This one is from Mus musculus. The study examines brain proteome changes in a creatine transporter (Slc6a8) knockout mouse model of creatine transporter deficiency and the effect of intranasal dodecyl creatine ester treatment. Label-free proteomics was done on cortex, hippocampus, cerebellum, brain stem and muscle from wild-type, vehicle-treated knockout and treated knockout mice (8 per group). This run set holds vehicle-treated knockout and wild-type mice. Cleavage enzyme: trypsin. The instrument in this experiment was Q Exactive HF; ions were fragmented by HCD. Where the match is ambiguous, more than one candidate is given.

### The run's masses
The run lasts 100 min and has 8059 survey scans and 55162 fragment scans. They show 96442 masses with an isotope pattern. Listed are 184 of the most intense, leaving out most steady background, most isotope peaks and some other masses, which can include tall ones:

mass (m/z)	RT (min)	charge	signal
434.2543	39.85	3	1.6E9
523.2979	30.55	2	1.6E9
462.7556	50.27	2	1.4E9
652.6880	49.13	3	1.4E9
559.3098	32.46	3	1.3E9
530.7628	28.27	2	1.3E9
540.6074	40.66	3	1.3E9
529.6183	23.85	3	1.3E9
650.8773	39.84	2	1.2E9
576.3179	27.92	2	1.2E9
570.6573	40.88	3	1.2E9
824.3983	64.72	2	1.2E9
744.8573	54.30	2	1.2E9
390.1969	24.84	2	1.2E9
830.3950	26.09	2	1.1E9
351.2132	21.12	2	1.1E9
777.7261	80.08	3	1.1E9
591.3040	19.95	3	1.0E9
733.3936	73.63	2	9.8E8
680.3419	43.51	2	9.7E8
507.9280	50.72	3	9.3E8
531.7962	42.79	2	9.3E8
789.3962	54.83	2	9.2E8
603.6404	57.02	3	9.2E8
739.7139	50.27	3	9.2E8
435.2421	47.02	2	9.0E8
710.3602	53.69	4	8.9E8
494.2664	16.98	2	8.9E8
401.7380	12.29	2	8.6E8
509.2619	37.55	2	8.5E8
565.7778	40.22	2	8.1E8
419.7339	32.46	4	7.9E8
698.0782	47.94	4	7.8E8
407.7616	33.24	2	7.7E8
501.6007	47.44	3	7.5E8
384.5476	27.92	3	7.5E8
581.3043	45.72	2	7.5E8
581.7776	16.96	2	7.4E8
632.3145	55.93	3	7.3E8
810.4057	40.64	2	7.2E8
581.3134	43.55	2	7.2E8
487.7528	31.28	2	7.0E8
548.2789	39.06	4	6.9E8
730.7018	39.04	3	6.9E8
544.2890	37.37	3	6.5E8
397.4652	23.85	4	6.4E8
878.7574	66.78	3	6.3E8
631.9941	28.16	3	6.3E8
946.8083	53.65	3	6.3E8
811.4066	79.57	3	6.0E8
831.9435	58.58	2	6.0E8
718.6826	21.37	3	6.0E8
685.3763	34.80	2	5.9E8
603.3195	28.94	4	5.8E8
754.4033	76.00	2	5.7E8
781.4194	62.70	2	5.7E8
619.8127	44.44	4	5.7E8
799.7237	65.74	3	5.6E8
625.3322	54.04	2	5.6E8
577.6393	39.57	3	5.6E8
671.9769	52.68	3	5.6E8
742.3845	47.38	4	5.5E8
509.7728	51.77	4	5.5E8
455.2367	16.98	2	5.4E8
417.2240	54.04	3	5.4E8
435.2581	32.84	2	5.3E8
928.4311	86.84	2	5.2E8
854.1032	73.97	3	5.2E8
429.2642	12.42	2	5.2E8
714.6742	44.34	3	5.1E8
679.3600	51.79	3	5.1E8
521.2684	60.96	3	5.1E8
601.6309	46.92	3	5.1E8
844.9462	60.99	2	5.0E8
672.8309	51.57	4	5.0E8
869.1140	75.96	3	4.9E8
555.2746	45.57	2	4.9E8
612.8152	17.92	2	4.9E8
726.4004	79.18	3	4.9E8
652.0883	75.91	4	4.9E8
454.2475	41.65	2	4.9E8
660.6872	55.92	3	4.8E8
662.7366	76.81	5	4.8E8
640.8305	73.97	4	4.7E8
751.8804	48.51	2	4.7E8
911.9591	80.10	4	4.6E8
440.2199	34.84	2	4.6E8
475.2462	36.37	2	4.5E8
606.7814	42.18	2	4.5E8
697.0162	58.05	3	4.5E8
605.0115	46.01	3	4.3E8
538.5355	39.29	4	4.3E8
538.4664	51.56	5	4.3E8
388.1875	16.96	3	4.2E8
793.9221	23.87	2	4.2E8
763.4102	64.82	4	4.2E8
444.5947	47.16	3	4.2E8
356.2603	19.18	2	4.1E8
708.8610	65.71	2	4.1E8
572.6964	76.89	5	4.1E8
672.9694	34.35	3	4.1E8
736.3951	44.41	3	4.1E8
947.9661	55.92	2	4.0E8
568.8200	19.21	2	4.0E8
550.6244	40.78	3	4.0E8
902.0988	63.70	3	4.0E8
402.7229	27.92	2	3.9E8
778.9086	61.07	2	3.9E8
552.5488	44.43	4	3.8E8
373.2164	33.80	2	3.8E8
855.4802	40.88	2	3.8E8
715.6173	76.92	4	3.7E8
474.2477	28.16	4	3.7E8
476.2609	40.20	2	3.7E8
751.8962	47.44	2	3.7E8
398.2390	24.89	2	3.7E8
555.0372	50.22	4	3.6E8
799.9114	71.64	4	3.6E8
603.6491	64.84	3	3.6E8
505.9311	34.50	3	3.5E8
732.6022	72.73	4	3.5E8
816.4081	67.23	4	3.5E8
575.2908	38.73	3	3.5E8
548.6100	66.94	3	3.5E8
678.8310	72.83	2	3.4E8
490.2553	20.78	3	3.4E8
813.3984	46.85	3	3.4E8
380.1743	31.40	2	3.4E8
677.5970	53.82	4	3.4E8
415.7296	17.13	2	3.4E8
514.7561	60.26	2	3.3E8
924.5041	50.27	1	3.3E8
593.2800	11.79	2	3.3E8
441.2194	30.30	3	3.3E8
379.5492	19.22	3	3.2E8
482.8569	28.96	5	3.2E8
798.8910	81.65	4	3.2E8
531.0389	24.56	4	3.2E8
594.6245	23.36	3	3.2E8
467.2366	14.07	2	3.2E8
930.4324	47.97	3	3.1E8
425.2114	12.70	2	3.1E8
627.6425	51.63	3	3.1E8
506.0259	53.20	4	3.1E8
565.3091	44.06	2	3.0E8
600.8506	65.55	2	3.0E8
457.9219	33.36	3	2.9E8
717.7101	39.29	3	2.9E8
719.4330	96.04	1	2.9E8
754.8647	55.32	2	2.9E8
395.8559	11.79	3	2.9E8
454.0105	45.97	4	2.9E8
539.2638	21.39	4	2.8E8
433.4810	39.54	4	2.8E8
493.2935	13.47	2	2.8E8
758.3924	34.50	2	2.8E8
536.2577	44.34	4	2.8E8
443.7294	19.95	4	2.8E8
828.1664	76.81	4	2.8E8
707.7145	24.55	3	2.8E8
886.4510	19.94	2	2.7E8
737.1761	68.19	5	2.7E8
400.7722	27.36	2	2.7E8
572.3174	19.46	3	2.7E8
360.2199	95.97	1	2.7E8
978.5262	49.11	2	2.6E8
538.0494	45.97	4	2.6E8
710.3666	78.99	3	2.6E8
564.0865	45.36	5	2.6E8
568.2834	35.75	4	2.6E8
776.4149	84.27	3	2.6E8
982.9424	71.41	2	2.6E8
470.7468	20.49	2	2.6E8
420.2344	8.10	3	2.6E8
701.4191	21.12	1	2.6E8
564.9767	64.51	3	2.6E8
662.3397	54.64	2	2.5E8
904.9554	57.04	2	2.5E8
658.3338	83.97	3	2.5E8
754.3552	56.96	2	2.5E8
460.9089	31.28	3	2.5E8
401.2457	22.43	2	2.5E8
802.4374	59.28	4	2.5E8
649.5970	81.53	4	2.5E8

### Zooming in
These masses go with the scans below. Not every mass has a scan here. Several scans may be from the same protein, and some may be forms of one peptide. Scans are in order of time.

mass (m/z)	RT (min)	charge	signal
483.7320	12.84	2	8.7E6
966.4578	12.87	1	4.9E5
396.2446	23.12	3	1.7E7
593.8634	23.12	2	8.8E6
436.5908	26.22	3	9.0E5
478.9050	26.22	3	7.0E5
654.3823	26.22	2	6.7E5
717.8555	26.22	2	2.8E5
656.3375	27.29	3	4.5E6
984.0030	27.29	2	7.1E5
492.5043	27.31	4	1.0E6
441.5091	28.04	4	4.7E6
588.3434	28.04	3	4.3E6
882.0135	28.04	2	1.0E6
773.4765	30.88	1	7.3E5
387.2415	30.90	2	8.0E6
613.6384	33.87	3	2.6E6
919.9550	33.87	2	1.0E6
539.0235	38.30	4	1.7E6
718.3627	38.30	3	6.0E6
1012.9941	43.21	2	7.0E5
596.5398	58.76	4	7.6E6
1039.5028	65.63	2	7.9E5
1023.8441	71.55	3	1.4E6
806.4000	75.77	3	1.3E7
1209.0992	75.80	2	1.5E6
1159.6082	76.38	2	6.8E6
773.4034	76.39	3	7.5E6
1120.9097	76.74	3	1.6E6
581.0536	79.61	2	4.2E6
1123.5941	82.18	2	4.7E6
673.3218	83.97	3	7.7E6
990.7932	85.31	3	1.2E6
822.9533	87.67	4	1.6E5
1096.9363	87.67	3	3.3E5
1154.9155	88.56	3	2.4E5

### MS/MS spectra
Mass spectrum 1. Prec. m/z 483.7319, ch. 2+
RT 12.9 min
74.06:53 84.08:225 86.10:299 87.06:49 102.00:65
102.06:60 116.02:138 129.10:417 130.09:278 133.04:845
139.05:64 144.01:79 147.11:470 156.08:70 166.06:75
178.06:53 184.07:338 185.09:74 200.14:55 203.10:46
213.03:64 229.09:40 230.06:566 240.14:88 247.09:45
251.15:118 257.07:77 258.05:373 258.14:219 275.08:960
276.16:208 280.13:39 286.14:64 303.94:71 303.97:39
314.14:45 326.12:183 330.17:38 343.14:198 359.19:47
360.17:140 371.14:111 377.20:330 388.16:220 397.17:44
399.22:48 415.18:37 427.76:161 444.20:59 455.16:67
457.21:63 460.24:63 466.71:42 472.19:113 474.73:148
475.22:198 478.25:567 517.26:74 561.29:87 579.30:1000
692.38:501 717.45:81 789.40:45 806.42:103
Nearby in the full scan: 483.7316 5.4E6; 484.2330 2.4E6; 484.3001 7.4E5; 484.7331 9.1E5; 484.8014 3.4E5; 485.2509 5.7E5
ID: C[Carbamidomethyl]NITTTEK
Certainty: 0.99
Also possible: none in contention
Peaks accounted for: 74.06 -> imm(T), 84.08 -> imm(K-NH3), 86.10 -> imm(L/I), 87.06 -> imm(N), 102.06 -> imm(E), 129.10 -> y1-H2O, 130.09 -> y1-NH3, 133.04 -> a1, 147.11 -> y1, 185.09 -> int(TT-H2O), 203.10 -> int(TT), 247.09 -> a2, 257.07 -> b2-H2O, 258.05 -> b2-NH3, 258.14 -> y2-H2O, 275.08 -> b2, 276.16 -> y2, 359.19 -> y3-H2O, 360.17 -> a3, 371.14 -> b3-NH3, 377.20 -> y3, 388.16 -> b3, 460.24 -> y4-H2O, 472.19 -> b4-NH3, 474.73 -> p-H2O(2+), 475.22 -> p-NH3(2+), 478.25 -> y4, 561.29 -> y5-H2O, 579.30 -> y5, 692.38 -> y6, 789.40 -> y7-NH3, 806.42 -> y7

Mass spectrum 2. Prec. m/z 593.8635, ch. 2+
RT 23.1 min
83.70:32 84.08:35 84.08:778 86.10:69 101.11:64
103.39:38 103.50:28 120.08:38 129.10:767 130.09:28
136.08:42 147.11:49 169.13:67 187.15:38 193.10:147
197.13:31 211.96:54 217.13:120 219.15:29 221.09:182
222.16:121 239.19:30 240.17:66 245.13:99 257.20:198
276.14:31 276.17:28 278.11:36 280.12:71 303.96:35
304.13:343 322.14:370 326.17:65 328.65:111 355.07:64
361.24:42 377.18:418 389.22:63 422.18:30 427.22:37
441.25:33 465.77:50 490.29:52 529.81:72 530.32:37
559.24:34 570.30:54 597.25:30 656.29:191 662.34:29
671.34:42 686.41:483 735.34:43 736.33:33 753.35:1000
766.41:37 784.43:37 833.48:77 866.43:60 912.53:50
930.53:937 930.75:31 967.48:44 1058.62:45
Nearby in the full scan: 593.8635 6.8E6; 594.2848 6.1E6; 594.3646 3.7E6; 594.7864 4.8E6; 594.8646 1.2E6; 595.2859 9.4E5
ID: KKPFPVETLK
Certainty: 0.99
Also possible: none in contention
Peaks accounted for: 84.08 -> imm(K-NH3), 86.10 -> imm(L/I), 101.11 -> a1, 120.08 -> imm(F), 129.10 -> y1-H2O, 130.09 -> y1-NH3, 147.11 -> y1, 239.19 -> b2-H2O, 240.17 -> b2-NH3, 257.20 -> b2, 326.17 -> int(PVE), 361.24 -> y3, 427.22 -> int(PVET), 441.25 -> int(PFPV), 465.77 -> y8(2+), 490.29 -> y4, 529.81 -> y9(2+), 570.30 -> int(PFPVE), 671.34 -> int(PFPVET), 686.41 -> y6, 833.48 -> y7, 912.53 -> y8-H2O, 930.53 -> y8, 1058.62 -> y9
Another precursor seems to contribute: GYTLPPHC[Carbamidomethyl]SR, 2+, precursor 594.28. Ions: 221.09 -> b2, 322.14 -> b3, 422.18 -> y3, 656.29 -> y5, 753.35 -> y6, 866.43 -> y7, 967.48 -> y8

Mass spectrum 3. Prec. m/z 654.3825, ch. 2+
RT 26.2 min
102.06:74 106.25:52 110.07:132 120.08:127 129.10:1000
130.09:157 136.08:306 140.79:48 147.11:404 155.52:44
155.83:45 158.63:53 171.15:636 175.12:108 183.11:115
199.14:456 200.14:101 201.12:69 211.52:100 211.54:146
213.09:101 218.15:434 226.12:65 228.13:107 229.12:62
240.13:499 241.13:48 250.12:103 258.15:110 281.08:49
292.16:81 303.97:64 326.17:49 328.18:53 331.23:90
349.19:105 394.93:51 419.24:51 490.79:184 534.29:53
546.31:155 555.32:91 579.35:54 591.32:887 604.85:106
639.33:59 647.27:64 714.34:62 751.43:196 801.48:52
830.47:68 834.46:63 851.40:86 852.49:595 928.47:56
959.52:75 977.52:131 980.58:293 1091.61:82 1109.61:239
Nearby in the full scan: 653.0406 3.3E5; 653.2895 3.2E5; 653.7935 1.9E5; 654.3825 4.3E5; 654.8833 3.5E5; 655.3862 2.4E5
ID: VVEKTTATFIAK
Certainty: 0.99
Also possible: none in contention
Peaks accounted for: 102.06 -> imm(E), 120.08 -> imm(F), 129.10 -> y1-H2O, 130.09 -> y1-NH3, 147.11 -> y1, 171.15 -> a2, 199.14 -> b2, 200.14 -> y2-H2O, 201.12 -> y2-NH3, 218.15 -> y2, 229.12 -> int(VE), 240.13 -> int(EK-H2O), 258.15 -> int(EK), 328.18 -> b3, 331.23 -> y3, 490.79 -> y9(2+), 546.31 -> y10-H2O(2+), 555.32 -> y10(2+), 579.35 -> y5, 604.85 -> y11(2+), 751.43 -> y7, 830.47 -> b8, 834.46 -> y8-H2O, 852.49 -> y8, 959.52 -> b9-H2O, 977.52 -> b9, 980.58 -> y9, 1091.61 -> y10-H2O, 1109.61 -> y10

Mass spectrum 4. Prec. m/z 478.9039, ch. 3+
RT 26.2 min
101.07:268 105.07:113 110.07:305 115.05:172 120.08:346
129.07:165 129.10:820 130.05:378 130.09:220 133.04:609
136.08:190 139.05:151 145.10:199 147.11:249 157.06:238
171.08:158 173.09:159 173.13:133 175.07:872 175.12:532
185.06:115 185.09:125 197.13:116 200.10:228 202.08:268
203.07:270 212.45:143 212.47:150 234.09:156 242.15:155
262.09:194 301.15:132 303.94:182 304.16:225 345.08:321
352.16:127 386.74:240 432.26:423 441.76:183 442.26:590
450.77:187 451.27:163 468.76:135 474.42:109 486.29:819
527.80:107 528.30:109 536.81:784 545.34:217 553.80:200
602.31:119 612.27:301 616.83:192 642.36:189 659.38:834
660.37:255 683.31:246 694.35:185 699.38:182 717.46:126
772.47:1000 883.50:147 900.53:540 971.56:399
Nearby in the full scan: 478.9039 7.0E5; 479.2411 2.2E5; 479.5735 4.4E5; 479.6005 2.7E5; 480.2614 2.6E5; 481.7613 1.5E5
ID: DSC[Carbamidomethyl]TAQLNIKER
Certainty: 0.99
Also possible: none in contention
Peaks accounted for: 101.07 -> imm(Q), 133.04 -> imm(C(cam)), 145.10 -> int(TA-CO), 173.09 -> int(TA), 175.07 -> a2, 175.12 -> y1, 185.06 -> b2-H2O, 200.10 -> int(AQ), 203.07 -> b2, 234.09 -> int(C[Carbamidomethyl]T-CO), 242.15 -> int(QL), 262.09 -> int(C[Carbamidomethyl]T), 301.15 -> int(TAQ), 304.16 -> y2, 345.08 -> b3-H2O, 386.74 -> y6(2+), 432.26 -> y3, 441.76 -> y7-H2O(2+), 442.26 -> y7-NH3(2+), 450.77 -> y7(2+), 486.29 -> y8(2+), 527.80 -> y9-H2O(2+), 528.30 -> y9-NH3(2+), 536.81 -> y9(2+), 545.34 -> y4, 616.83 -> y10(2+), 642.36 -> y5-NH3, 659.38 -> y5, 772.47 -> y6, 883.50 -> y7-NH3, 900.53 -> y7, 971.56 -> y8

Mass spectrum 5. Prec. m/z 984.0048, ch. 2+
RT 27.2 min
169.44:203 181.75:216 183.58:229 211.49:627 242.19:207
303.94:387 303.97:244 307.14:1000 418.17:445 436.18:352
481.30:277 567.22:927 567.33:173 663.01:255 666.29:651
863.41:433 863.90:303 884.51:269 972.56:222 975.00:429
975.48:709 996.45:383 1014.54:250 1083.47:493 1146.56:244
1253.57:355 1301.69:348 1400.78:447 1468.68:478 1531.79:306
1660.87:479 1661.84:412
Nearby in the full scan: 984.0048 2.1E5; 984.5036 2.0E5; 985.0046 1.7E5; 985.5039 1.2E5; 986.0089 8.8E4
ID: KLKETNGLSGSSVVMEC[Carbamidomethyl]K
Certainty: 0.99
Also possible: none in contention
Peaks accounted for: 242.19 -> b2, 307.14 -> y2, 418.17 -> y3-H2O, 436.18 -> y3, 481.30 -> b4-H2O, 567.22 -> y4, 666.29 -> y5, 863.41 -> y16(2+), 884.51 -> b8, 975.00 -> p-H2O(2+), 975.48 -> p-NH3(2+), 996.45 -> y9, 1083.47 -> y10, 1253.57 -> y12, 1301.69 -> b13, 1400.78 -> b14, 1468.68 -> y14, 1531.79 -> b15, 1660.87 -> b16

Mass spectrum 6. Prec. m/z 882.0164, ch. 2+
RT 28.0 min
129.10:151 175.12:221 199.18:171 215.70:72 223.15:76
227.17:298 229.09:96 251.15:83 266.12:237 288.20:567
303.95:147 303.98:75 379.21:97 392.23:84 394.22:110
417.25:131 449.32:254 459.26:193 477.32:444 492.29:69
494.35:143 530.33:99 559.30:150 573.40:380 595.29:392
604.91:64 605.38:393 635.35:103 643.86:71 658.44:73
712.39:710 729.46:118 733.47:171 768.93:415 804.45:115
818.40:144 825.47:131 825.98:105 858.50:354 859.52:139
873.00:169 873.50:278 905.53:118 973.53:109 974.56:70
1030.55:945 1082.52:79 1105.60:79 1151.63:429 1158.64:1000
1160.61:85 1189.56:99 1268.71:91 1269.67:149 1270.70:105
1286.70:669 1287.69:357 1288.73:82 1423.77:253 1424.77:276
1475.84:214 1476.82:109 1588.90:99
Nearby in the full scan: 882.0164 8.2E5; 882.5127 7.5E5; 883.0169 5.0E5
ID: ILIHQKGDEAKLEIR
Certainty: 0.99
Also possible: none in contention
Peaks accounted for: 175.12 -> y1, 199.18 -> a2, 223.15 -> int(IH-CO), 227.17 -> b2, 251.15 -> int(IH), 266.12 -> int(HQ), 288.20 -> y2, 379.21 -> int(IHQ), 394.22 -> int(HQK), 417.25 -> y3, 449.32 -> a4, 477.32 -> b4, 492.29 -> int(LIHQ), 530.33 -> y4, 605.38 -> b5, 635.35 -> y11-NH3(2+), 643.86 -> y11(2+), 712.39 -> y12(2+), 729.46 -> y6, 733.47 -> b6, 768.93 -> y13(2+), 825.47 -> y14(2+), 858.50 -> y7, 873.00 -> p-H2O(2+), 873.50 -> p-NH3(2+), 905.53 -> b8, 973.53 -> y8, 1030.55 -> y9, 1105.60 -> b10, 1158.64 -> y10, 1268.71 -> y11-H2O, 1269.67 -> y11-NH3, 1286.70 -> y11, 1423.77 -> y12, 1424.77 -> y12 iso1, 1475.84 -> b13, 1588.90 -> b14

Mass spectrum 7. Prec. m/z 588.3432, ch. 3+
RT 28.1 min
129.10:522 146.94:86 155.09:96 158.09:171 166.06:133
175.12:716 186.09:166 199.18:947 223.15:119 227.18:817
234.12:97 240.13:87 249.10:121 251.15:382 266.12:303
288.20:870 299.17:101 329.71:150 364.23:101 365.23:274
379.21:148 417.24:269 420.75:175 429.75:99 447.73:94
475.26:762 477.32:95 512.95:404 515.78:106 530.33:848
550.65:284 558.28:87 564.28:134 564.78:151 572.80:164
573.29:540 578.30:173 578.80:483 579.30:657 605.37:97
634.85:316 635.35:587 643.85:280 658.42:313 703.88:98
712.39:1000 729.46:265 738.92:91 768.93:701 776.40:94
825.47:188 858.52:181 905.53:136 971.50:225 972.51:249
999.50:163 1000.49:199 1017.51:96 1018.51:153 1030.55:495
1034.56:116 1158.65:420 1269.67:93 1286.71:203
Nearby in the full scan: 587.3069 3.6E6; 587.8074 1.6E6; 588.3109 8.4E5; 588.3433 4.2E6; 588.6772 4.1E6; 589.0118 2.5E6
The same neutral mass as scan 6, at another charge and at about the same time. Shared peaks include scan 6's y6, y9, y10, y11, y11(2+), y12(2+), y13(2+) and y14(2+).
ID: ILIHQKGDEAKLEIR
Certainty: 0.99
Also possible: none in contention
Peaks accounted for: 158.09 -> y1-NH3, 175.12 -> y1, 199.18 -> a2, 223.15 -> int(IH-CO), 227.18 -> b2, 251.15 -> int(IH), 266.12 -> int(HQ), 288.20 -> y2, 329.71 -> y5(2+), 364.23 -> int(LIH), 365.23 -> y6(2+), 379.21 -> int(IHQ), 417.24 -> y3, 420.75 -> y7-H2O(2+), 429.75 -> y7(2+), 475.26 -> y12(3+), 477.32 -> b4, 512.95 -> y13(3+), 515.78 -> y9(2+), 530.33 -> y4, 550.65 -> y14(3+), 605.37 -> b5, 634.85 -> y11-H2O(2+), 635.35 -> y11-NH3(2+), 643.85 -> y11(2+), 658.42 -> y5, 703.88 -> y12-NH3(2+), 712.39 -> y12(2+), 729.46 -> y6, 768.93 -> y13(2+), 825.47 -> y14(2+), 905.53 -> b8, 1030.55 -> y9, 1034.56 -> b9, 1158.65 -> y10, 1269.67 -> y11-NH3, 1286.71 -> y11

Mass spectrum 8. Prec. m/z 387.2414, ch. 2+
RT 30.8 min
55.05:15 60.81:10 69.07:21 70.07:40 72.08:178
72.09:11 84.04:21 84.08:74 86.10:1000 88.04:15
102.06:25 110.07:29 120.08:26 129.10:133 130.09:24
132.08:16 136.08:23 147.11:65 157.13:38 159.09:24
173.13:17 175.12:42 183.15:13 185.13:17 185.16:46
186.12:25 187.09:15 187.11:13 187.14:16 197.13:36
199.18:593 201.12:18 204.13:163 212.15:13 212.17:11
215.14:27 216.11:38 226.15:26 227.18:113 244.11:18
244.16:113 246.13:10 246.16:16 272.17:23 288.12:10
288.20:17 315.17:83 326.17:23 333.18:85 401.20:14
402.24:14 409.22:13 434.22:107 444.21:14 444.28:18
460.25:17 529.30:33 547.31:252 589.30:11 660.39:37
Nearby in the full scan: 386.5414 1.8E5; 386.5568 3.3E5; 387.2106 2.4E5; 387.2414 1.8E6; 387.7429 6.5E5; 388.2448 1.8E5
ID: LILTEGK
Certainty: 0.99
Also possible: none in contention
Peaks accounted for: 84.04 -> imm(E-H2O), 84.08 -> imm(K-NH3), 86.10 -> imm(L/I), 102.06 -> imm(E), 129.10 -> y1-H2O, 130.09 -> y1-NH3, 147.11 -> y1, 186.12 -> y2-H2O, 187.11 -> y2-NH3, 187.14 -> int(LT-CO), 197.13 -> int(LT-H2O), 199.18 -> a2, 204.13 -> y2, 215.14 -> int(LT), 227.18 -> b2, 288.12 -> int(TEG), 315.17 -> y3-H2O, 333.18 -> y3, 401.20 -> int(LTEG), 434.22 -> y4, 529.30 -> y5-H2O, 547.31 -> y5, 660.39 -> y6

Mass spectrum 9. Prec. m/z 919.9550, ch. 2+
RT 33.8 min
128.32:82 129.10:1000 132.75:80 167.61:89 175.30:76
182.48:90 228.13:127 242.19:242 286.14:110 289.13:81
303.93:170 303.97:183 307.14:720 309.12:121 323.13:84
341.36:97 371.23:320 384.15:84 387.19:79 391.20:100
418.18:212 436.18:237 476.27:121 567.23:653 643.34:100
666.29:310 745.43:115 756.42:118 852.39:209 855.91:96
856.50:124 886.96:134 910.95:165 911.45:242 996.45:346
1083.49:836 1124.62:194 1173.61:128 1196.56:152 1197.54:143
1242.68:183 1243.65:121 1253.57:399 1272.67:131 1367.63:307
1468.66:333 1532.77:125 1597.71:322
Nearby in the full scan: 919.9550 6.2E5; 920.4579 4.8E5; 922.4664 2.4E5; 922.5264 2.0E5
Relative to scan 5, the neutral mass is about 128.10 Da lighter. The peaks in common include that scan's y2, y3, y4, y5, y9, y10, y12 and y14. Shifted by that mass: that scan's b8 to 756.42 (b7 here), b13 to 1173.61 (b12 here), b14 to 1272.67 (b13 here), b16 to 1532.77 (b15 here).
ID: LKETNGLSGSSVVMEC[Carbamidomethyl]K
Certainty: 0.99
Also possible: none in contention
Peaks accounted for: 129.10 -> y1-H2O, 242.19 -> b2, 289.13 -> y2-H2O, 307.14 -> y2, 371.23 -> b3, 418.18 -> y3-H2O, 436.18 -> y3, 567.23 -> y4, 643.34 -> b6, 666.29 -> y5, 756.42 -> b7, 852.39 -> y7, 910.95 -> p-H2O(2+), 911.45 -> p-NH3(2+), 996.45 -> y9, 1083.49 -> y10, 1173.61 -> b12, 1196.56 -> y11, 1253.57 -> y12, 1272.67 -> b13, 1367.63 -> y13, 1468.66 -> y14, 1532.77 -> b15, 1597.71 -> y15

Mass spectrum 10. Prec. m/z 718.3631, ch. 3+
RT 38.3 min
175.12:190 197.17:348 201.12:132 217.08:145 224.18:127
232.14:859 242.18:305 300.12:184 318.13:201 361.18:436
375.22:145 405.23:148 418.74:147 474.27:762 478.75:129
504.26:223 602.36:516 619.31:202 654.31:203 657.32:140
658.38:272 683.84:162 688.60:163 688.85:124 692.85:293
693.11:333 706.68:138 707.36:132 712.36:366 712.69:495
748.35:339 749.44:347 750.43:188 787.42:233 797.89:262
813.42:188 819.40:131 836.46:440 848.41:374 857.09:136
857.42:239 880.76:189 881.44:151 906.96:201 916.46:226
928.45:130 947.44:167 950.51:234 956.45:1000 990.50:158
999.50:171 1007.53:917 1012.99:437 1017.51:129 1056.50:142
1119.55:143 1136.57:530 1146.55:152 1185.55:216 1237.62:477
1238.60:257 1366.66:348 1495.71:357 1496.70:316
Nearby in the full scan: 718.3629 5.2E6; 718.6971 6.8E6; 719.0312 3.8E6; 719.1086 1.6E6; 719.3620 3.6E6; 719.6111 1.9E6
ID: KLSETVEETEGNSFKLEGR
Certainty: 0.99
Also possible: none in contention
Peaks accounted for: 175.12 -> y1, 201.12 -> int(LS), 217.08 -> int(SE), 224.18 -> b2-H2O, 232.14 -> y2, 242.18 -> b2, 300.12 -> int(SET-H2O), 318.13 -> int(SET), 361.18 -> y3, 375.22 -> y6(2+), 418.74 -> y7(2+), 474.27 -> y4, 504.26 -> y9(2+), 602.36 -> y5, 619.31 -> y11(2+), 658.38 -> b6, 683.84 -> y12(2+), 712.36 -> p-H2O(3+), 712.69 -> p-NH3(3+), 748.35 -> y13(2+), 749.44 -> y6, 787.42 -> b7, 797.89 -> y14(2+), 836.46 -> y7, 848.41 -> y15(2+), 916.46 -> b8, 947.44 -> y17-H2O(2+), 950.51 -> y8, 956.45 -> y17(2+), 990.50 -> y9-NH3, 999.50 -> b9-H2O, 1007.53 -> y9, 1012.99 -> y18(2+), 1017.51 -> b9, 1119.55 -> y10-NH3, 1136.57 -> y10, 1146.55 -> b10, 1237.62 -> y11, 1366.66 -> y12, 1495.71 -> y13

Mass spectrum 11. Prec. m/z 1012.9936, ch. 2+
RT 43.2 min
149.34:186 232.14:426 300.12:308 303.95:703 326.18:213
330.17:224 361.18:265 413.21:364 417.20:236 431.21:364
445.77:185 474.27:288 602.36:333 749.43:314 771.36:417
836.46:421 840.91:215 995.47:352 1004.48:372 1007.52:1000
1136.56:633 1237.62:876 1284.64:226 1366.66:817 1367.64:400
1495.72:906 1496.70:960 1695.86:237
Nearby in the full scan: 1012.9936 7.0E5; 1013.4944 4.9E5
Relative to scan 10, this peptide measures about 128.09 Da lighter. The peaks in common include that scan's y5, y6, y7, y9, y10, y11, y12 and y13.
ID: LSETVEETEGNSFKLEGR
Certainty: 0.99
Also possible: none in contention
Peaks accounted for: 232.14 -> y2, 330.17 -> b3, 361.18 -> y3, 413.21 -> b4-H2O, 417.20 -> int(SETV), 431.21 -> b4, 474.27 -> y4, 602.36 -> y5, 749.43 -> y6, 836.46 -> y7, 1004.48 -> p-NH3(2+), 1007.52 -> y9, 1136.56 -> y10, 1237.62 -> y11, 1366.66 -> y12, 1495.72 -> y13

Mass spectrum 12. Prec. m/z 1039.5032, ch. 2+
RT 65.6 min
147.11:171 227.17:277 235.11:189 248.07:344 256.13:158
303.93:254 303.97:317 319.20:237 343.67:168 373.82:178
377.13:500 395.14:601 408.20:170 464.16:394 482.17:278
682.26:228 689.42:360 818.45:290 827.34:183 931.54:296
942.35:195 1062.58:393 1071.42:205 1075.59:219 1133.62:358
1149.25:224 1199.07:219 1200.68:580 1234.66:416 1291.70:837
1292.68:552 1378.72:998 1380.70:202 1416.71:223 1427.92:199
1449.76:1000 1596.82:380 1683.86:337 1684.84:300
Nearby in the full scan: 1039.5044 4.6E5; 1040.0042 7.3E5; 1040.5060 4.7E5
ID: C[Carbamidomethyl]SFSFASGTAMLELKETAK
Certainty: 0.99
Also possible: none in contention
Peaks accounted for: 147.11 -> y1, 235.11 -> int(SF), 248.07 -> b2, 319.20 -> y3, 377.13 -> b3-H2O, 395.14 -> b3, 464.16 -> b4-H2O, 482.17 -> b4, 682.26 -> b6-H2O, 689.42 -> y6, 818.45 -> y7, 931.54 -> y8, 1062.58 -> y9, 1133.62 -> y10, 1234.66 -> y11, 1291.70 -> y12, 1378.72 -> y13, 1449.76 -> y14, 1596.82 -> y15, 1683.86 -> y16

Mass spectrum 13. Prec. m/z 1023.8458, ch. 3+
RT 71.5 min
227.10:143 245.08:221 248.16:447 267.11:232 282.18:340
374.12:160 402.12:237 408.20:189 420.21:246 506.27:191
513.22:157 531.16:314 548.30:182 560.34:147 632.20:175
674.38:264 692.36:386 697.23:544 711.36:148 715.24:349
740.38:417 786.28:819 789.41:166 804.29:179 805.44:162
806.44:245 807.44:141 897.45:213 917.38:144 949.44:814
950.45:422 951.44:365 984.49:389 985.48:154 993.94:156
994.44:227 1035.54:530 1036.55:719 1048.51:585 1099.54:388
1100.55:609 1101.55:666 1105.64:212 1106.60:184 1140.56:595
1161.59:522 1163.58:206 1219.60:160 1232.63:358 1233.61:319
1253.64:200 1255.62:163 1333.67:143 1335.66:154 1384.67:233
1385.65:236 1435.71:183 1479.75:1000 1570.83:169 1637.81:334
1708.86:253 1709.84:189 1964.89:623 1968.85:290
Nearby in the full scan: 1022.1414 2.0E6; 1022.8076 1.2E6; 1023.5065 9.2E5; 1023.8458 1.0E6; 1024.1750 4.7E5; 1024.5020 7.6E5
ID: VTVGDSASLQC[Carbamidomethyl]QLAGTPEIGVSWYKGDTK via the M+2 peak
Certainty: 0.90
Also possible: none in contention
Peaks accounted for: 248.16 -> y2, 282.18 -> b3-H2O, 420.21 -> y4, 548.30 -> y5, 711.36 -> y6, 740.38 -> y13(2+), 897.45 -> y7, 984.49 -> y8, 1140.56 -> y10, 1219.60 -> y22(2+), 1253.64 -> y11, 1384.67 -> y26(2+), 1479.75 -> y13, 1637.81 -> y15, 1708.86 -> y16

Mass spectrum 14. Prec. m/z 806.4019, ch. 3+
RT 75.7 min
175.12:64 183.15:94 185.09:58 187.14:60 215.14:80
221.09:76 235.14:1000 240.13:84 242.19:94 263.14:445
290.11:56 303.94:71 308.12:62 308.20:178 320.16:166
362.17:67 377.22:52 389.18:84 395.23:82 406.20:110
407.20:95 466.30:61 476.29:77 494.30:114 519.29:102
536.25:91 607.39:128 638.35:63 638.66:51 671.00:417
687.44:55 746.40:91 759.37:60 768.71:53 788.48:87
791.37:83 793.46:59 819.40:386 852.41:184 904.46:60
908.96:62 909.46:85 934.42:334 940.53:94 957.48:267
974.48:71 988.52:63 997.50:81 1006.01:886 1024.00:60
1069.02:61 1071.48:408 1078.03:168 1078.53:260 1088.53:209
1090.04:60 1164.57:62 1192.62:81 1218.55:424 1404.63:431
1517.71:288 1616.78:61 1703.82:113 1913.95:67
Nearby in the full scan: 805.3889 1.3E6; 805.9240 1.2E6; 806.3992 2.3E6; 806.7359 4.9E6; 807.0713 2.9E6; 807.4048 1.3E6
ID: VYGSPPISVLWFHDGNEISSGR
Certainty: 0.99
Also possible: none in contention
Peaks accounted for: 175.12 -> y1, 185.09 -> int(SP), 221.09 -> int(YG), 235.14 -> a2, 263.14 -> b2, 290.11 -> int(YGS-H2O), 308.12 -> int(YGS), 308.20 -> int(PPI), 320.16 -> b3, 389.18 -> b4-H2O, 395.23 -> int(SPPI), 406.20 -> y4, 407.20 -> b4, 494.30 -> int(PPISV), 519.29 -> y5, 536.25 -> y10(2+), 759.37 -> y13(2+), 819.40 -> y8, 852.41 -> y15(2+), 908.96 -> y16(2+), 909.46 -> y16(2+) iso1, 934.42 -> y9, 957.48 -> y17(2+), 997.50 -> b18-H2O(2+), 1006.01 -> y18(2+), 1069.02 -> y20-H2O(2+), 1071.48 -> y10, 1078.03 -> y20(2+), 1078.53 -> y20(2+) iso1, 1218.55 -> y11, 1404.63 -> y12, 1517.71 -> y13, 1616.78 -> y14, 1703.82 -> y15, 1913.95 -> y17

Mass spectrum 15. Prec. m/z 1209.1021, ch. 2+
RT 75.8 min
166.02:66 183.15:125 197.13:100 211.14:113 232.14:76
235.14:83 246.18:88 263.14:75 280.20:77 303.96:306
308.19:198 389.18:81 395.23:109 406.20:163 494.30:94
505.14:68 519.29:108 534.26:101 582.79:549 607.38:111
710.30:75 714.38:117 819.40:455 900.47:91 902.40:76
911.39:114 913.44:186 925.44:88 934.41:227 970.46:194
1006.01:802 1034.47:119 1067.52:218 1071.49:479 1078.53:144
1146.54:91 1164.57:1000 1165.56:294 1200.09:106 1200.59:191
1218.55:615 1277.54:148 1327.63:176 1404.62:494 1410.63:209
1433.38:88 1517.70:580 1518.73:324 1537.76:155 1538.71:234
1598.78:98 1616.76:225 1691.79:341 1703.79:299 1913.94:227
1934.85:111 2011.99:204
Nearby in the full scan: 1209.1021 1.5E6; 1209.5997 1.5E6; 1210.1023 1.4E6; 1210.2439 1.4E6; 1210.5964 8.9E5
Same neutral mass as scan 14, at another charge and at about the same time. The peaks in common include that scan's y9, y10, y11, y12, y13, y14, y17 and y18(2+).
ID: VYGSPPISVLWFHDGNEISSGR
Certainty: 0.99
Also possible: none in contention
Peaks accounted for: 183.15 -> int(PI-CO), 211.14 -> int(PI), 232.14 -> y2, 235.14 -> a2, 263.14 -> b2, 308.19 -> int(PPI), 389.18 -> b4-H2O, 395.23 -> int(SPPI), 406.20 -> y4, 519.29 -> y5, 607.38 -> int(PPISVL), 714.38 -> b7, 819.40 -> y8, 900.47 -> b9, 934.41 -> y9, 1006.01 -> y18(2+), 1071.49 -> y10, 1200.09 -> p-H2O(2+), 1200.59 -> p-NH3(2+), 1218.55 -> y11, 1404.62 -> y12, 1517.70 -> y13, 1598.78 -> b14, 1616.76 -> y14, 1703.79 -> y15, 1913.94 -> y17, 2011.99 -> b18

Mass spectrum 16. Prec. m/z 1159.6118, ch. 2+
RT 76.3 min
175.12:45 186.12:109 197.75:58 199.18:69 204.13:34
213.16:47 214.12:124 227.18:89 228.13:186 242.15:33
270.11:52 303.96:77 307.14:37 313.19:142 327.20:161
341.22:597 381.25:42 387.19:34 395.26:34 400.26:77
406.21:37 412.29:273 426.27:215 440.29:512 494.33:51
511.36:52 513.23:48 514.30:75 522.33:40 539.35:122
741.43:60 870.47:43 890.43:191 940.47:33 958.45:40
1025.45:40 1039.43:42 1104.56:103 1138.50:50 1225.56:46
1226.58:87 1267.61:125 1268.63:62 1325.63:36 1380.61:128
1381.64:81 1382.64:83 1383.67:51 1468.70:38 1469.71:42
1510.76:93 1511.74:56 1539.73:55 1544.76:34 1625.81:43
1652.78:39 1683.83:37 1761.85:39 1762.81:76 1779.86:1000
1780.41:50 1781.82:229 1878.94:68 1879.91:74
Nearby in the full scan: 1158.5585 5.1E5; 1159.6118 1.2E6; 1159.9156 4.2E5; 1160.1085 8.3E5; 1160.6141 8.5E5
ID: IINVVPGDSGVYSFEVQNPVGK
Certainty: 0.90
Also possible: none in contention
Peaks accounted for: 186.12 -> y2-H2O, 199.18 -> a2, 204.13 -> y2, 214.12 -> int(NV), 227.18 -> b2, 228.13 -> int(IN), 270.11 -> int(PGD), 313.19 -> int(NVV), 327.20 -> int(INV), 341.22 -> b3, 400.26 -> y4, 412.29 -> a4, 426.27 -> int(INVV), 440.29 -> b4, 511.36 -> a5, 513.23 -> int(PGDSGV), 514.30 -> y5, 522.33 -> b5-NH3, 539.35 -> b5, 741.43 -> y7, 870.47 -> y8, 890.43 -> y17(2+), 1104.56 -> y10, 1267.61 -> y11, 1510.76 -> y14, 1625.81 -> y15, 1761.85 -> y17-H2O, 1762.81 -> y17-NH3, 1779.86 -> y17, 1878.94 -> y18

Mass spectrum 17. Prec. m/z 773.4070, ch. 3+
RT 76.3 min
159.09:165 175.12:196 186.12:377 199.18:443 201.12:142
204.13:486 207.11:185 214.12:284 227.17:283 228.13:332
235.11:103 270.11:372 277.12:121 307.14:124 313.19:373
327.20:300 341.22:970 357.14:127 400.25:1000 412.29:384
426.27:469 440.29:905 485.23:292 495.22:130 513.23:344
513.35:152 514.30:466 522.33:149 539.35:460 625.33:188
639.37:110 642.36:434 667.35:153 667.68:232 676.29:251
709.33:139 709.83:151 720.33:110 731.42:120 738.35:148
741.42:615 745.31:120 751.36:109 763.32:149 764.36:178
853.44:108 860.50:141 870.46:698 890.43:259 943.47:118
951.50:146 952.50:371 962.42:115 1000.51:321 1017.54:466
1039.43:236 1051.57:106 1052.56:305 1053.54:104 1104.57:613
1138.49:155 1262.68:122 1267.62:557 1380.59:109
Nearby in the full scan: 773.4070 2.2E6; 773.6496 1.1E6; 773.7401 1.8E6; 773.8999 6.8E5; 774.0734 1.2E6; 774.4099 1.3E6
The same neutral mass as scan 16, at another charge and at about the same time. The peaks in common include scan 16's y2, y4, y5, y7, y8, y10, y11 and y17(2+).
ID: IINVVPGDSGVYSFEVQNPVGK
Certainty: 0.99
Also possible: none in contention
Peaks accounted for: 186.12 -> y2-H2O, 199.18 -> a2, 204.13 -> y2, 207.11 -> int(SF-CO), 214.12 -> int(NV), 227.17 -> b2, 228.13 -> int(IN), 235.11 -> int(SF), 270.11 -> int(PGD), 277.12 -> int(FE), 313.19 -> int(NVV), 327.20 -> int(INV), 341.22 -> b3, 357.14 -> int(PGDS), 400.25 -> y4, 412.29 -> a4, 426.27 -> int(INVV), 440.29 -> b4, 513.23 -> int(PGDSGV), 514.30 -> y5, 522.33 -> b5-NH3, 539.35 -> b5, 625.33 -> y6-NH3, 642.36 -> y6, 741.42 -> y7, 853.44 -> y8-NH3, 870.46 -> y8, 890.43 -> y17(2+), 952.50 -> b10, 1000.51 -> y9-NH3, 1017.54 -> y9, 1051.57 -> b11, 1104.57 -> y10, 1267.62 -> y11

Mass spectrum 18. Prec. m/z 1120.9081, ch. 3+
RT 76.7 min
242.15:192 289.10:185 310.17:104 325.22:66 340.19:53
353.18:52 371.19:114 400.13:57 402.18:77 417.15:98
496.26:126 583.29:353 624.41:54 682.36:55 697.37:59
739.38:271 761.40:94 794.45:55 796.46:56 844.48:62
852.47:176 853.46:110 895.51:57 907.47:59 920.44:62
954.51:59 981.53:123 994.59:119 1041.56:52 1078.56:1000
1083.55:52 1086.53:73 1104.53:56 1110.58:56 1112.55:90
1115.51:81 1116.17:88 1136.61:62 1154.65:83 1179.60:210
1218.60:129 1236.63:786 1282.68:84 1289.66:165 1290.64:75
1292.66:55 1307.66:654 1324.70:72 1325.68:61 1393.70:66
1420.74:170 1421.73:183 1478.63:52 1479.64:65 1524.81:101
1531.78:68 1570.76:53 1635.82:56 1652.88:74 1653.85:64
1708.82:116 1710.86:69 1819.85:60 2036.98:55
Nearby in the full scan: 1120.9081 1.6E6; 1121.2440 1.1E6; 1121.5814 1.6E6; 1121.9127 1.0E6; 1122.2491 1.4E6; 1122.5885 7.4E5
ID: QLEPVKVTVGDSASLQC[Carbamidomethyl]QLAGTPEIGVSWYK
Certainty: 0.99
Also possible: none in contention
Peaks accounted for: 242.15 -> b2, 289.10 -> int(QC[Carbamidomethyl]), 310.17 -> y2, 325.22 -> int(PVK), 340.19 -> int(LEP), 353.18 -> b3-H2O, 371.19 -> b3, 402.18 -> int(LQC[Carbamidomethyl]), 417.15 -> int(QC[Carbamidomethyl]Q), 496.26 -> y3, 583.29 -> y4, 624.41 -> int(PVKVTV), 682.36 -> y5, 697.37 -> b14-H2O(2+), 739.38 -> y6, 852.47 -> y7, 895.51 -> b8, 994.59 -> b9, 1078.56 -> y9, 1179.60 -> y10, 1218.60 -> y11-H2O, 1236.63 -> y11, 1289.66 -> y12-H2O, 1290.64 -> y12-NH3, 1307.66 -> y12, 1324.70 -> b13, 1420.74 -> y13, 1524.81 -> b15, 1531.78 -> y14-NH3, 1652.88 -> b16, 1708.82 -> y15, 1819.85 -> y16-NH3, 2036.98 -> y18

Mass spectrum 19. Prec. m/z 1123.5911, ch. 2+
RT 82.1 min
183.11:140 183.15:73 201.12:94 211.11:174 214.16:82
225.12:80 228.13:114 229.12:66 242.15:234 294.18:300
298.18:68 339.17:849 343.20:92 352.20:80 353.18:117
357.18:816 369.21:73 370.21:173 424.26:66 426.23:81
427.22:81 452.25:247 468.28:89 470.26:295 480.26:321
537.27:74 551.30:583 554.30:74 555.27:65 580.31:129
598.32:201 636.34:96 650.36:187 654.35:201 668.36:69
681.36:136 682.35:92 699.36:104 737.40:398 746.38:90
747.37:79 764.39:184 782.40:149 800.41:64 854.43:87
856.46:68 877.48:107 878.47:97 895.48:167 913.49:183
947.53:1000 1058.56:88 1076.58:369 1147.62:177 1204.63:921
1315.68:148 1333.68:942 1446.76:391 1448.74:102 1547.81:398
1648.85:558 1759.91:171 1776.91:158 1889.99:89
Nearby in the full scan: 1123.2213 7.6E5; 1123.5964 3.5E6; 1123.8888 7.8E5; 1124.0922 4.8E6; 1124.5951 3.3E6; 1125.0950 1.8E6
ID: EVQLQTTIEGAEPISVAWFK
Certainty: 0.99
Also possible: none in contention
Peaks accounted for: 201.12 -> a2, 211.11 -> b2-H2O, 214.16 -> int(QL-CO), 228.13 -> int(VQ), 229.12 -> b2, 242.15 -> int(QL), 294.18 -> y2, 298.18 -> int(PIS), 339.17 -> b3-H2O, 343.20 -> int(LQT), 357.18 -> b3, 370.21 -> int(QLQ), 427.22 -> int(EPIS), 452.25 -> b4-H2O, 468.28 -> int(PISVA), 470.26 -> b4, 480.26 -> y3, 551.30 -> y4, 580.31 -> b5-H2O, 598.32 -> b5, 650.36 -> y5, 681.36 -> b6-H2O, 699.36 -> b6, 737.40 -> y6, 782.40 -> b7-H2O, 800.41 -> b7, 895.48 -> b8-H2O, 913.49 -> b8, 947.53 -> y8, 1058.56 -> y9-H2O, 1076.58 -> y9, 1147.62 -> y10, 1204.63 -> y11, 1315.68 -> y12-H2O, 1333.68 -> y12, 1446.76 -> y13, 1547.81 -> y14, 1648.85 -> y15, 1776.91 -> y16, 1889.99 -> y17

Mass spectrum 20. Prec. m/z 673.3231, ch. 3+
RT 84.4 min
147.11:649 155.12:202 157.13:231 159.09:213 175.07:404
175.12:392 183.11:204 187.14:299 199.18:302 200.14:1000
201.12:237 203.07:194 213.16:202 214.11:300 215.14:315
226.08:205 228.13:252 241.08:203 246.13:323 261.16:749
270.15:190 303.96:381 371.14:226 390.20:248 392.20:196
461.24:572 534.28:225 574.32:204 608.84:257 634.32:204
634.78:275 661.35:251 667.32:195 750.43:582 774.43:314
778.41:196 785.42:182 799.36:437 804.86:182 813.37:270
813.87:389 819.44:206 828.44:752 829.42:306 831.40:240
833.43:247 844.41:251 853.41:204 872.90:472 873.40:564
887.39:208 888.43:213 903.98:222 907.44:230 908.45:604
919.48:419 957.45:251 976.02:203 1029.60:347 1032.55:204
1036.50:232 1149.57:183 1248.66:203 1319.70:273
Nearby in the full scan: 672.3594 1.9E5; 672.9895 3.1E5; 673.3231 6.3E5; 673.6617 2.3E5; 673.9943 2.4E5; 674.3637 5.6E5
ID: not identified

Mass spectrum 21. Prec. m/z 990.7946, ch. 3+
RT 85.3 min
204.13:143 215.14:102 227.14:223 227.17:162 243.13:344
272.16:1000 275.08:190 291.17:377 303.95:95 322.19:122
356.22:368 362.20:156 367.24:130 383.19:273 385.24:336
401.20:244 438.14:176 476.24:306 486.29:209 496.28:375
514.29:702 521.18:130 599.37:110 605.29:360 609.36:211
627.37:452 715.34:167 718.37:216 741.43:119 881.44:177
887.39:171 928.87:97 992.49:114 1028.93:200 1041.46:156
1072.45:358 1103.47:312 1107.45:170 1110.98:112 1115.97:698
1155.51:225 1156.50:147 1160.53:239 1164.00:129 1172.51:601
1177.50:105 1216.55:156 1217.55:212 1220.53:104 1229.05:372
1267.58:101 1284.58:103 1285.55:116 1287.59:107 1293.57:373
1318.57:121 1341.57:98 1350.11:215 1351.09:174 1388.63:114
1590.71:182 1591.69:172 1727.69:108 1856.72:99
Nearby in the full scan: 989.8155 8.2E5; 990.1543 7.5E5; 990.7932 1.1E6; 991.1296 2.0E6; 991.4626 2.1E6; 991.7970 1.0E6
ID: SAILEILSSTVEDSGQYNC[Carbamidomethyl]YIENASGK + a sodium ion in place of a proton (+21.982 Da) (site open)
Certainty: 0.90
Also possible: none in contention
Peaks accounted for: 204.13 -> y2, 215.14 -> int(LE-CO), 227.17 -> int(IL), 243.13 -> int(LE), 272.16 -> b3, 275.08 -> int(NC[Carbamidomethyl]), 291.17 -> y3, 356.22 -> int(ILE), 362.20 -> y4, 367.24 -> b4-H2O, 385.24 -> b4, 438.14 -> int(YNC[Carbamidomethyl]), 476.24 -> y5, 486.29 -> a5, 496.28 -> b5-H2O, 514.29 -> b5, 599.37 -> a6, 605.29 -> y6, 609.36 -> b6-H2O, 627.37 -> b6, 718.37 -> y7, 881.44 -> y8, 928.87 -> y16(2+), 1028.93 -> y18(2+), 1041.46 -> y9, 1072.45 -> y19(2+), 1107.45 -> y20-NH3(2+), 1115.97 -> y20(2+), 1155.51 -> y10, 1164.00 -> y21-NH3(2+), 1172.51 -> y21(2+), 1220.53 -> y22-NH3(2+), 1229.05 -> y22(2+), 1293.57 -> y23(2+), 1318.57 -> y11, 1350.11 -> y24(2+), 1727.69 -> y15, 1856.72 -> y16

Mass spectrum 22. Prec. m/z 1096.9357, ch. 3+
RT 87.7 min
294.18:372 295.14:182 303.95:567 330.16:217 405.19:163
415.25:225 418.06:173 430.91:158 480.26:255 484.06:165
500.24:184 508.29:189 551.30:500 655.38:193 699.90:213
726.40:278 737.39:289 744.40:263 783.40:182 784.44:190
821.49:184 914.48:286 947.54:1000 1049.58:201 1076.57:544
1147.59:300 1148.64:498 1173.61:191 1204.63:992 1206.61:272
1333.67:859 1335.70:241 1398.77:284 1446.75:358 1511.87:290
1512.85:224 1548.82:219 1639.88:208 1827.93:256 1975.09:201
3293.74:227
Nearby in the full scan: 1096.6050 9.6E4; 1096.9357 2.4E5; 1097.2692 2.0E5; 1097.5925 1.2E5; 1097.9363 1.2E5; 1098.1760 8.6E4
ID: LTDISTIIGKEVQLQTTIEGAEPISVAWFK via the M+1 peak
Certainty: 0.90
Also possible: none in contention
Peaks accounted for: 294.18 -> y2, 330.16 -> b3, 405.19 -> int(AWF), 415.25 -> int(ISTI), 480.26 -> y3, 551.30 -> y4, 699.90 -> b13(2+), 726.40 -> b7-H2O, 737.39 -> y6, 744.40 -> b7, 947.54 -> y8, 1076.57 -> y9, 1147.59 -> y10, 1204.63 -> y11, 1333.67 -> y12, 1398.77 -> b13, 1446.75 -> y13, 1511.87 -> b14

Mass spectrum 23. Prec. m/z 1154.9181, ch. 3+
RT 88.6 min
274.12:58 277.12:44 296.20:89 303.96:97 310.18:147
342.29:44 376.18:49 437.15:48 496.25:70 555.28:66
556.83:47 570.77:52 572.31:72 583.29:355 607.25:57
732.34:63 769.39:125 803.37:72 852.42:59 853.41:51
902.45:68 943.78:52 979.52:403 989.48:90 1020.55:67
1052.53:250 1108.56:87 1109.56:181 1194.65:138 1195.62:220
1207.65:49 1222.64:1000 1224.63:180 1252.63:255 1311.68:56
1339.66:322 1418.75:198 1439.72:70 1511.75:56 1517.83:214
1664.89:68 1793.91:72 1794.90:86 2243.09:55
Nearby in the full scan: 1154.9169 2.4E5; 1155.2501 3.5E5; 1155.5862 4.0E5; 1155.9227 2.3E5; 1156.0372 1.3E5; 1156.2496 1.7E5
ID: [Gln->pyro-Glu]-QLRDVQETVGLPVVFEC[Carbamidomethyl]AVSGSEPISVSWYK
Certainty: 0.99
Also possible: none in contention
Peaks accounted for: 274.12 -> int(SW), 277.12 -> int(FE), 296.20 -> int(PVV), 310.18 -> y2, 376.18 -> int(VFE), 437.15 -> int(FEC[Carbamidomethyl]), 496.25 -> b4, 555.28 -> b10(2+), 572.31 -> int(PVVFE), 583.29 -> y4, 732.34 -> int(PVVFEC[Carbamidomethyl]), 769.39 -> y6, 852.42 -> b7, 979.52 -> y8, 1052.53 -> b9, 1108.56 -> y9, 1109.56 -> b10, 1194.65 -> a11, 1222.64 -> b11, 1252.63 -> y11, 1339.66 -> y12, 1418.75 -> b13, 1517.83 -> b14, 1664.89 -> b15

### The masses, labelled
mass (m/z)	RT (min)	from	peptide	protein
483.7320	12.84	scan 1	C[Carbamidomethyl]NITTTEK	Ttn
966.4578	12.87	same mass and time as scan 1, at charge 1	C[Carbamidomethyl]NITTTEK	Ttn
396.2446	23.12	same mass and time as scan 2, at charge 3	KKPFPVETLK	Ttn
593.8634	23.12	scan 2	KKPFPVETLK	Ttn
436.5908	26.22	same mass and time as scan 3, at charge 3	VVEKTTATFIAK	Ttn
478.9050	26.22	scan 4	DSC[Carbamidomethyl]TAQLNIKER	Ttn
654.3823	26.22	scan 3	VVEKTTATFIAK	Ttn
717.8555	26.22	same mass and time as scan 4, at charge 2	DSC[Carbamidomethyl]TAQLNIKER	Ttn
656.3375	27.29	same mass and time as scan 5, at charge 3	KLKETNGLSGSSVVMEC[Carbamidomethyl]K	Ttn
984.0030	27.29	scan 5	KLKETNGLSGSSVVMEC[Carbamidomethyl]K	Ttn
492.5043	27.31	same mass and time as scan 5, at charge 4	KLKETNGLSGSSVVMEC[Carbamidomethyl]K	Ttn
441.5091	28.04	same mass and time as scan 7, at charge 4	ILIHQKGDEAKLEIR	Ttn
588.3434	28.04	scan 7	ILIHQKGDEAKLEIR	Ttn
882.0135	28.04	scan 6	ILIHQKGDEAKLEIR	Ttn
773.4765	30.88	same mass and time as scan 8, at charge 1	LILTEGK	Ttn (or a close relative)
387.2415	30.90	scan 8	LILTEGK	Ttn (or a close relative)
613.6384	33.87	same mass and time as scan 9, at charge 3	LKETNGLSGSSVVMEC[Carbamidomethyl]K	Ttn
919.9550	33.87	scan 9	LKETNGLSGSSVVMEC[Carbamidomethyl]K	Ttn
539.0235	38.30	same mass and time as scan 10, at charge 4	KLSETVEETEGNSFKLEGR	Ttn
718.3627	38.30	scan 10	KLSETVEETEGNSFKLEGR	Ttn
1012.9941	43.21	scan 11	LSETVEETEGNSFKLEGR	Ttn
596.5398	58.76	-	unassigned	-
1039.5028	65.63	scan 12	C[Carbamidomethyl]SFSFASGTAMLELKETAK	Ttn
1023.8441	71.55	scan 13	VTVGDSASLQC[Carbamidomethyl]QLAGTPEIGVSWYKGDTK via the M+2 peak	Ttn
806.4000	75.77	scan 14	VYGSPPISVLWFHDGNEISSGR	Ttn
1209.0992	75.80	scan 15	VYGSPPISVLWFHDGNEISSGR	Ttn
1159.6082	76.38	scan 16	IINVVPGDSGVYSFEVQNPVGK	Ttn
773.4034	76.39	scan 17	IINVVPGDSGVYSFEVQNPVGK	Ttn
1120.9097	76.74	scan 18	QLEPVKVTVGDSASLQC[Carbamidomethyl]QLAGTPEIGVSWYK	Ttn
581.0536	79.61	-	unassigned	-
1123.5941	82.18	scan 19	EVQLQTTIEGAEPISVAWFK	Ttn
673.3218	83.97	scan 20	unassigned	-
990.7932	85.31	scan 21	SAILEILSSTVEDSGQYNC[Carbamidomethyl]YIENASGK, carrying a sodium ion in place of a proton (+21.982 Da) at an undetermined site	Ttn
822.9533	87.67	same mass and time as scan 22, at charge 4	LTDISTIIGKEVQLQTTIEGAEPISVAWFK via the M+1 peak	Ttn
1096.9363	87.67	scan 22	LTDISTIIGKEVQLQTTIEGAEPISVAWFK via the M+1 peak	Ttn
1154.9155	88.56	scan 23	[Gln->pyro-Glu]-QLRDVQETVGLPVVFEC[Carbamidomethyl]AVSGSEPISVSWYK	Ttn

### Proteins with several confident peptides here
- Scans 1, 2, 3, 4, 5, 6, 7, 8, 9, 10, 11, 12, 13, 14, 15, 16, 17, 18, 19, 21, 22 and 23: 19 peptides of Titin (Ttn, A2ASS6). These scans cover residues 8291-8300, 8386-8415, 8533-8554, 8575-8614, 8802-8836, 8854-8888, 8950-8980, 9032-9038, 9122-9133, 9142-9160, 9280-9298, 9353-9364 and 9389-9403 of its 35213 residues. 1 of the peptides could also come from a close relative.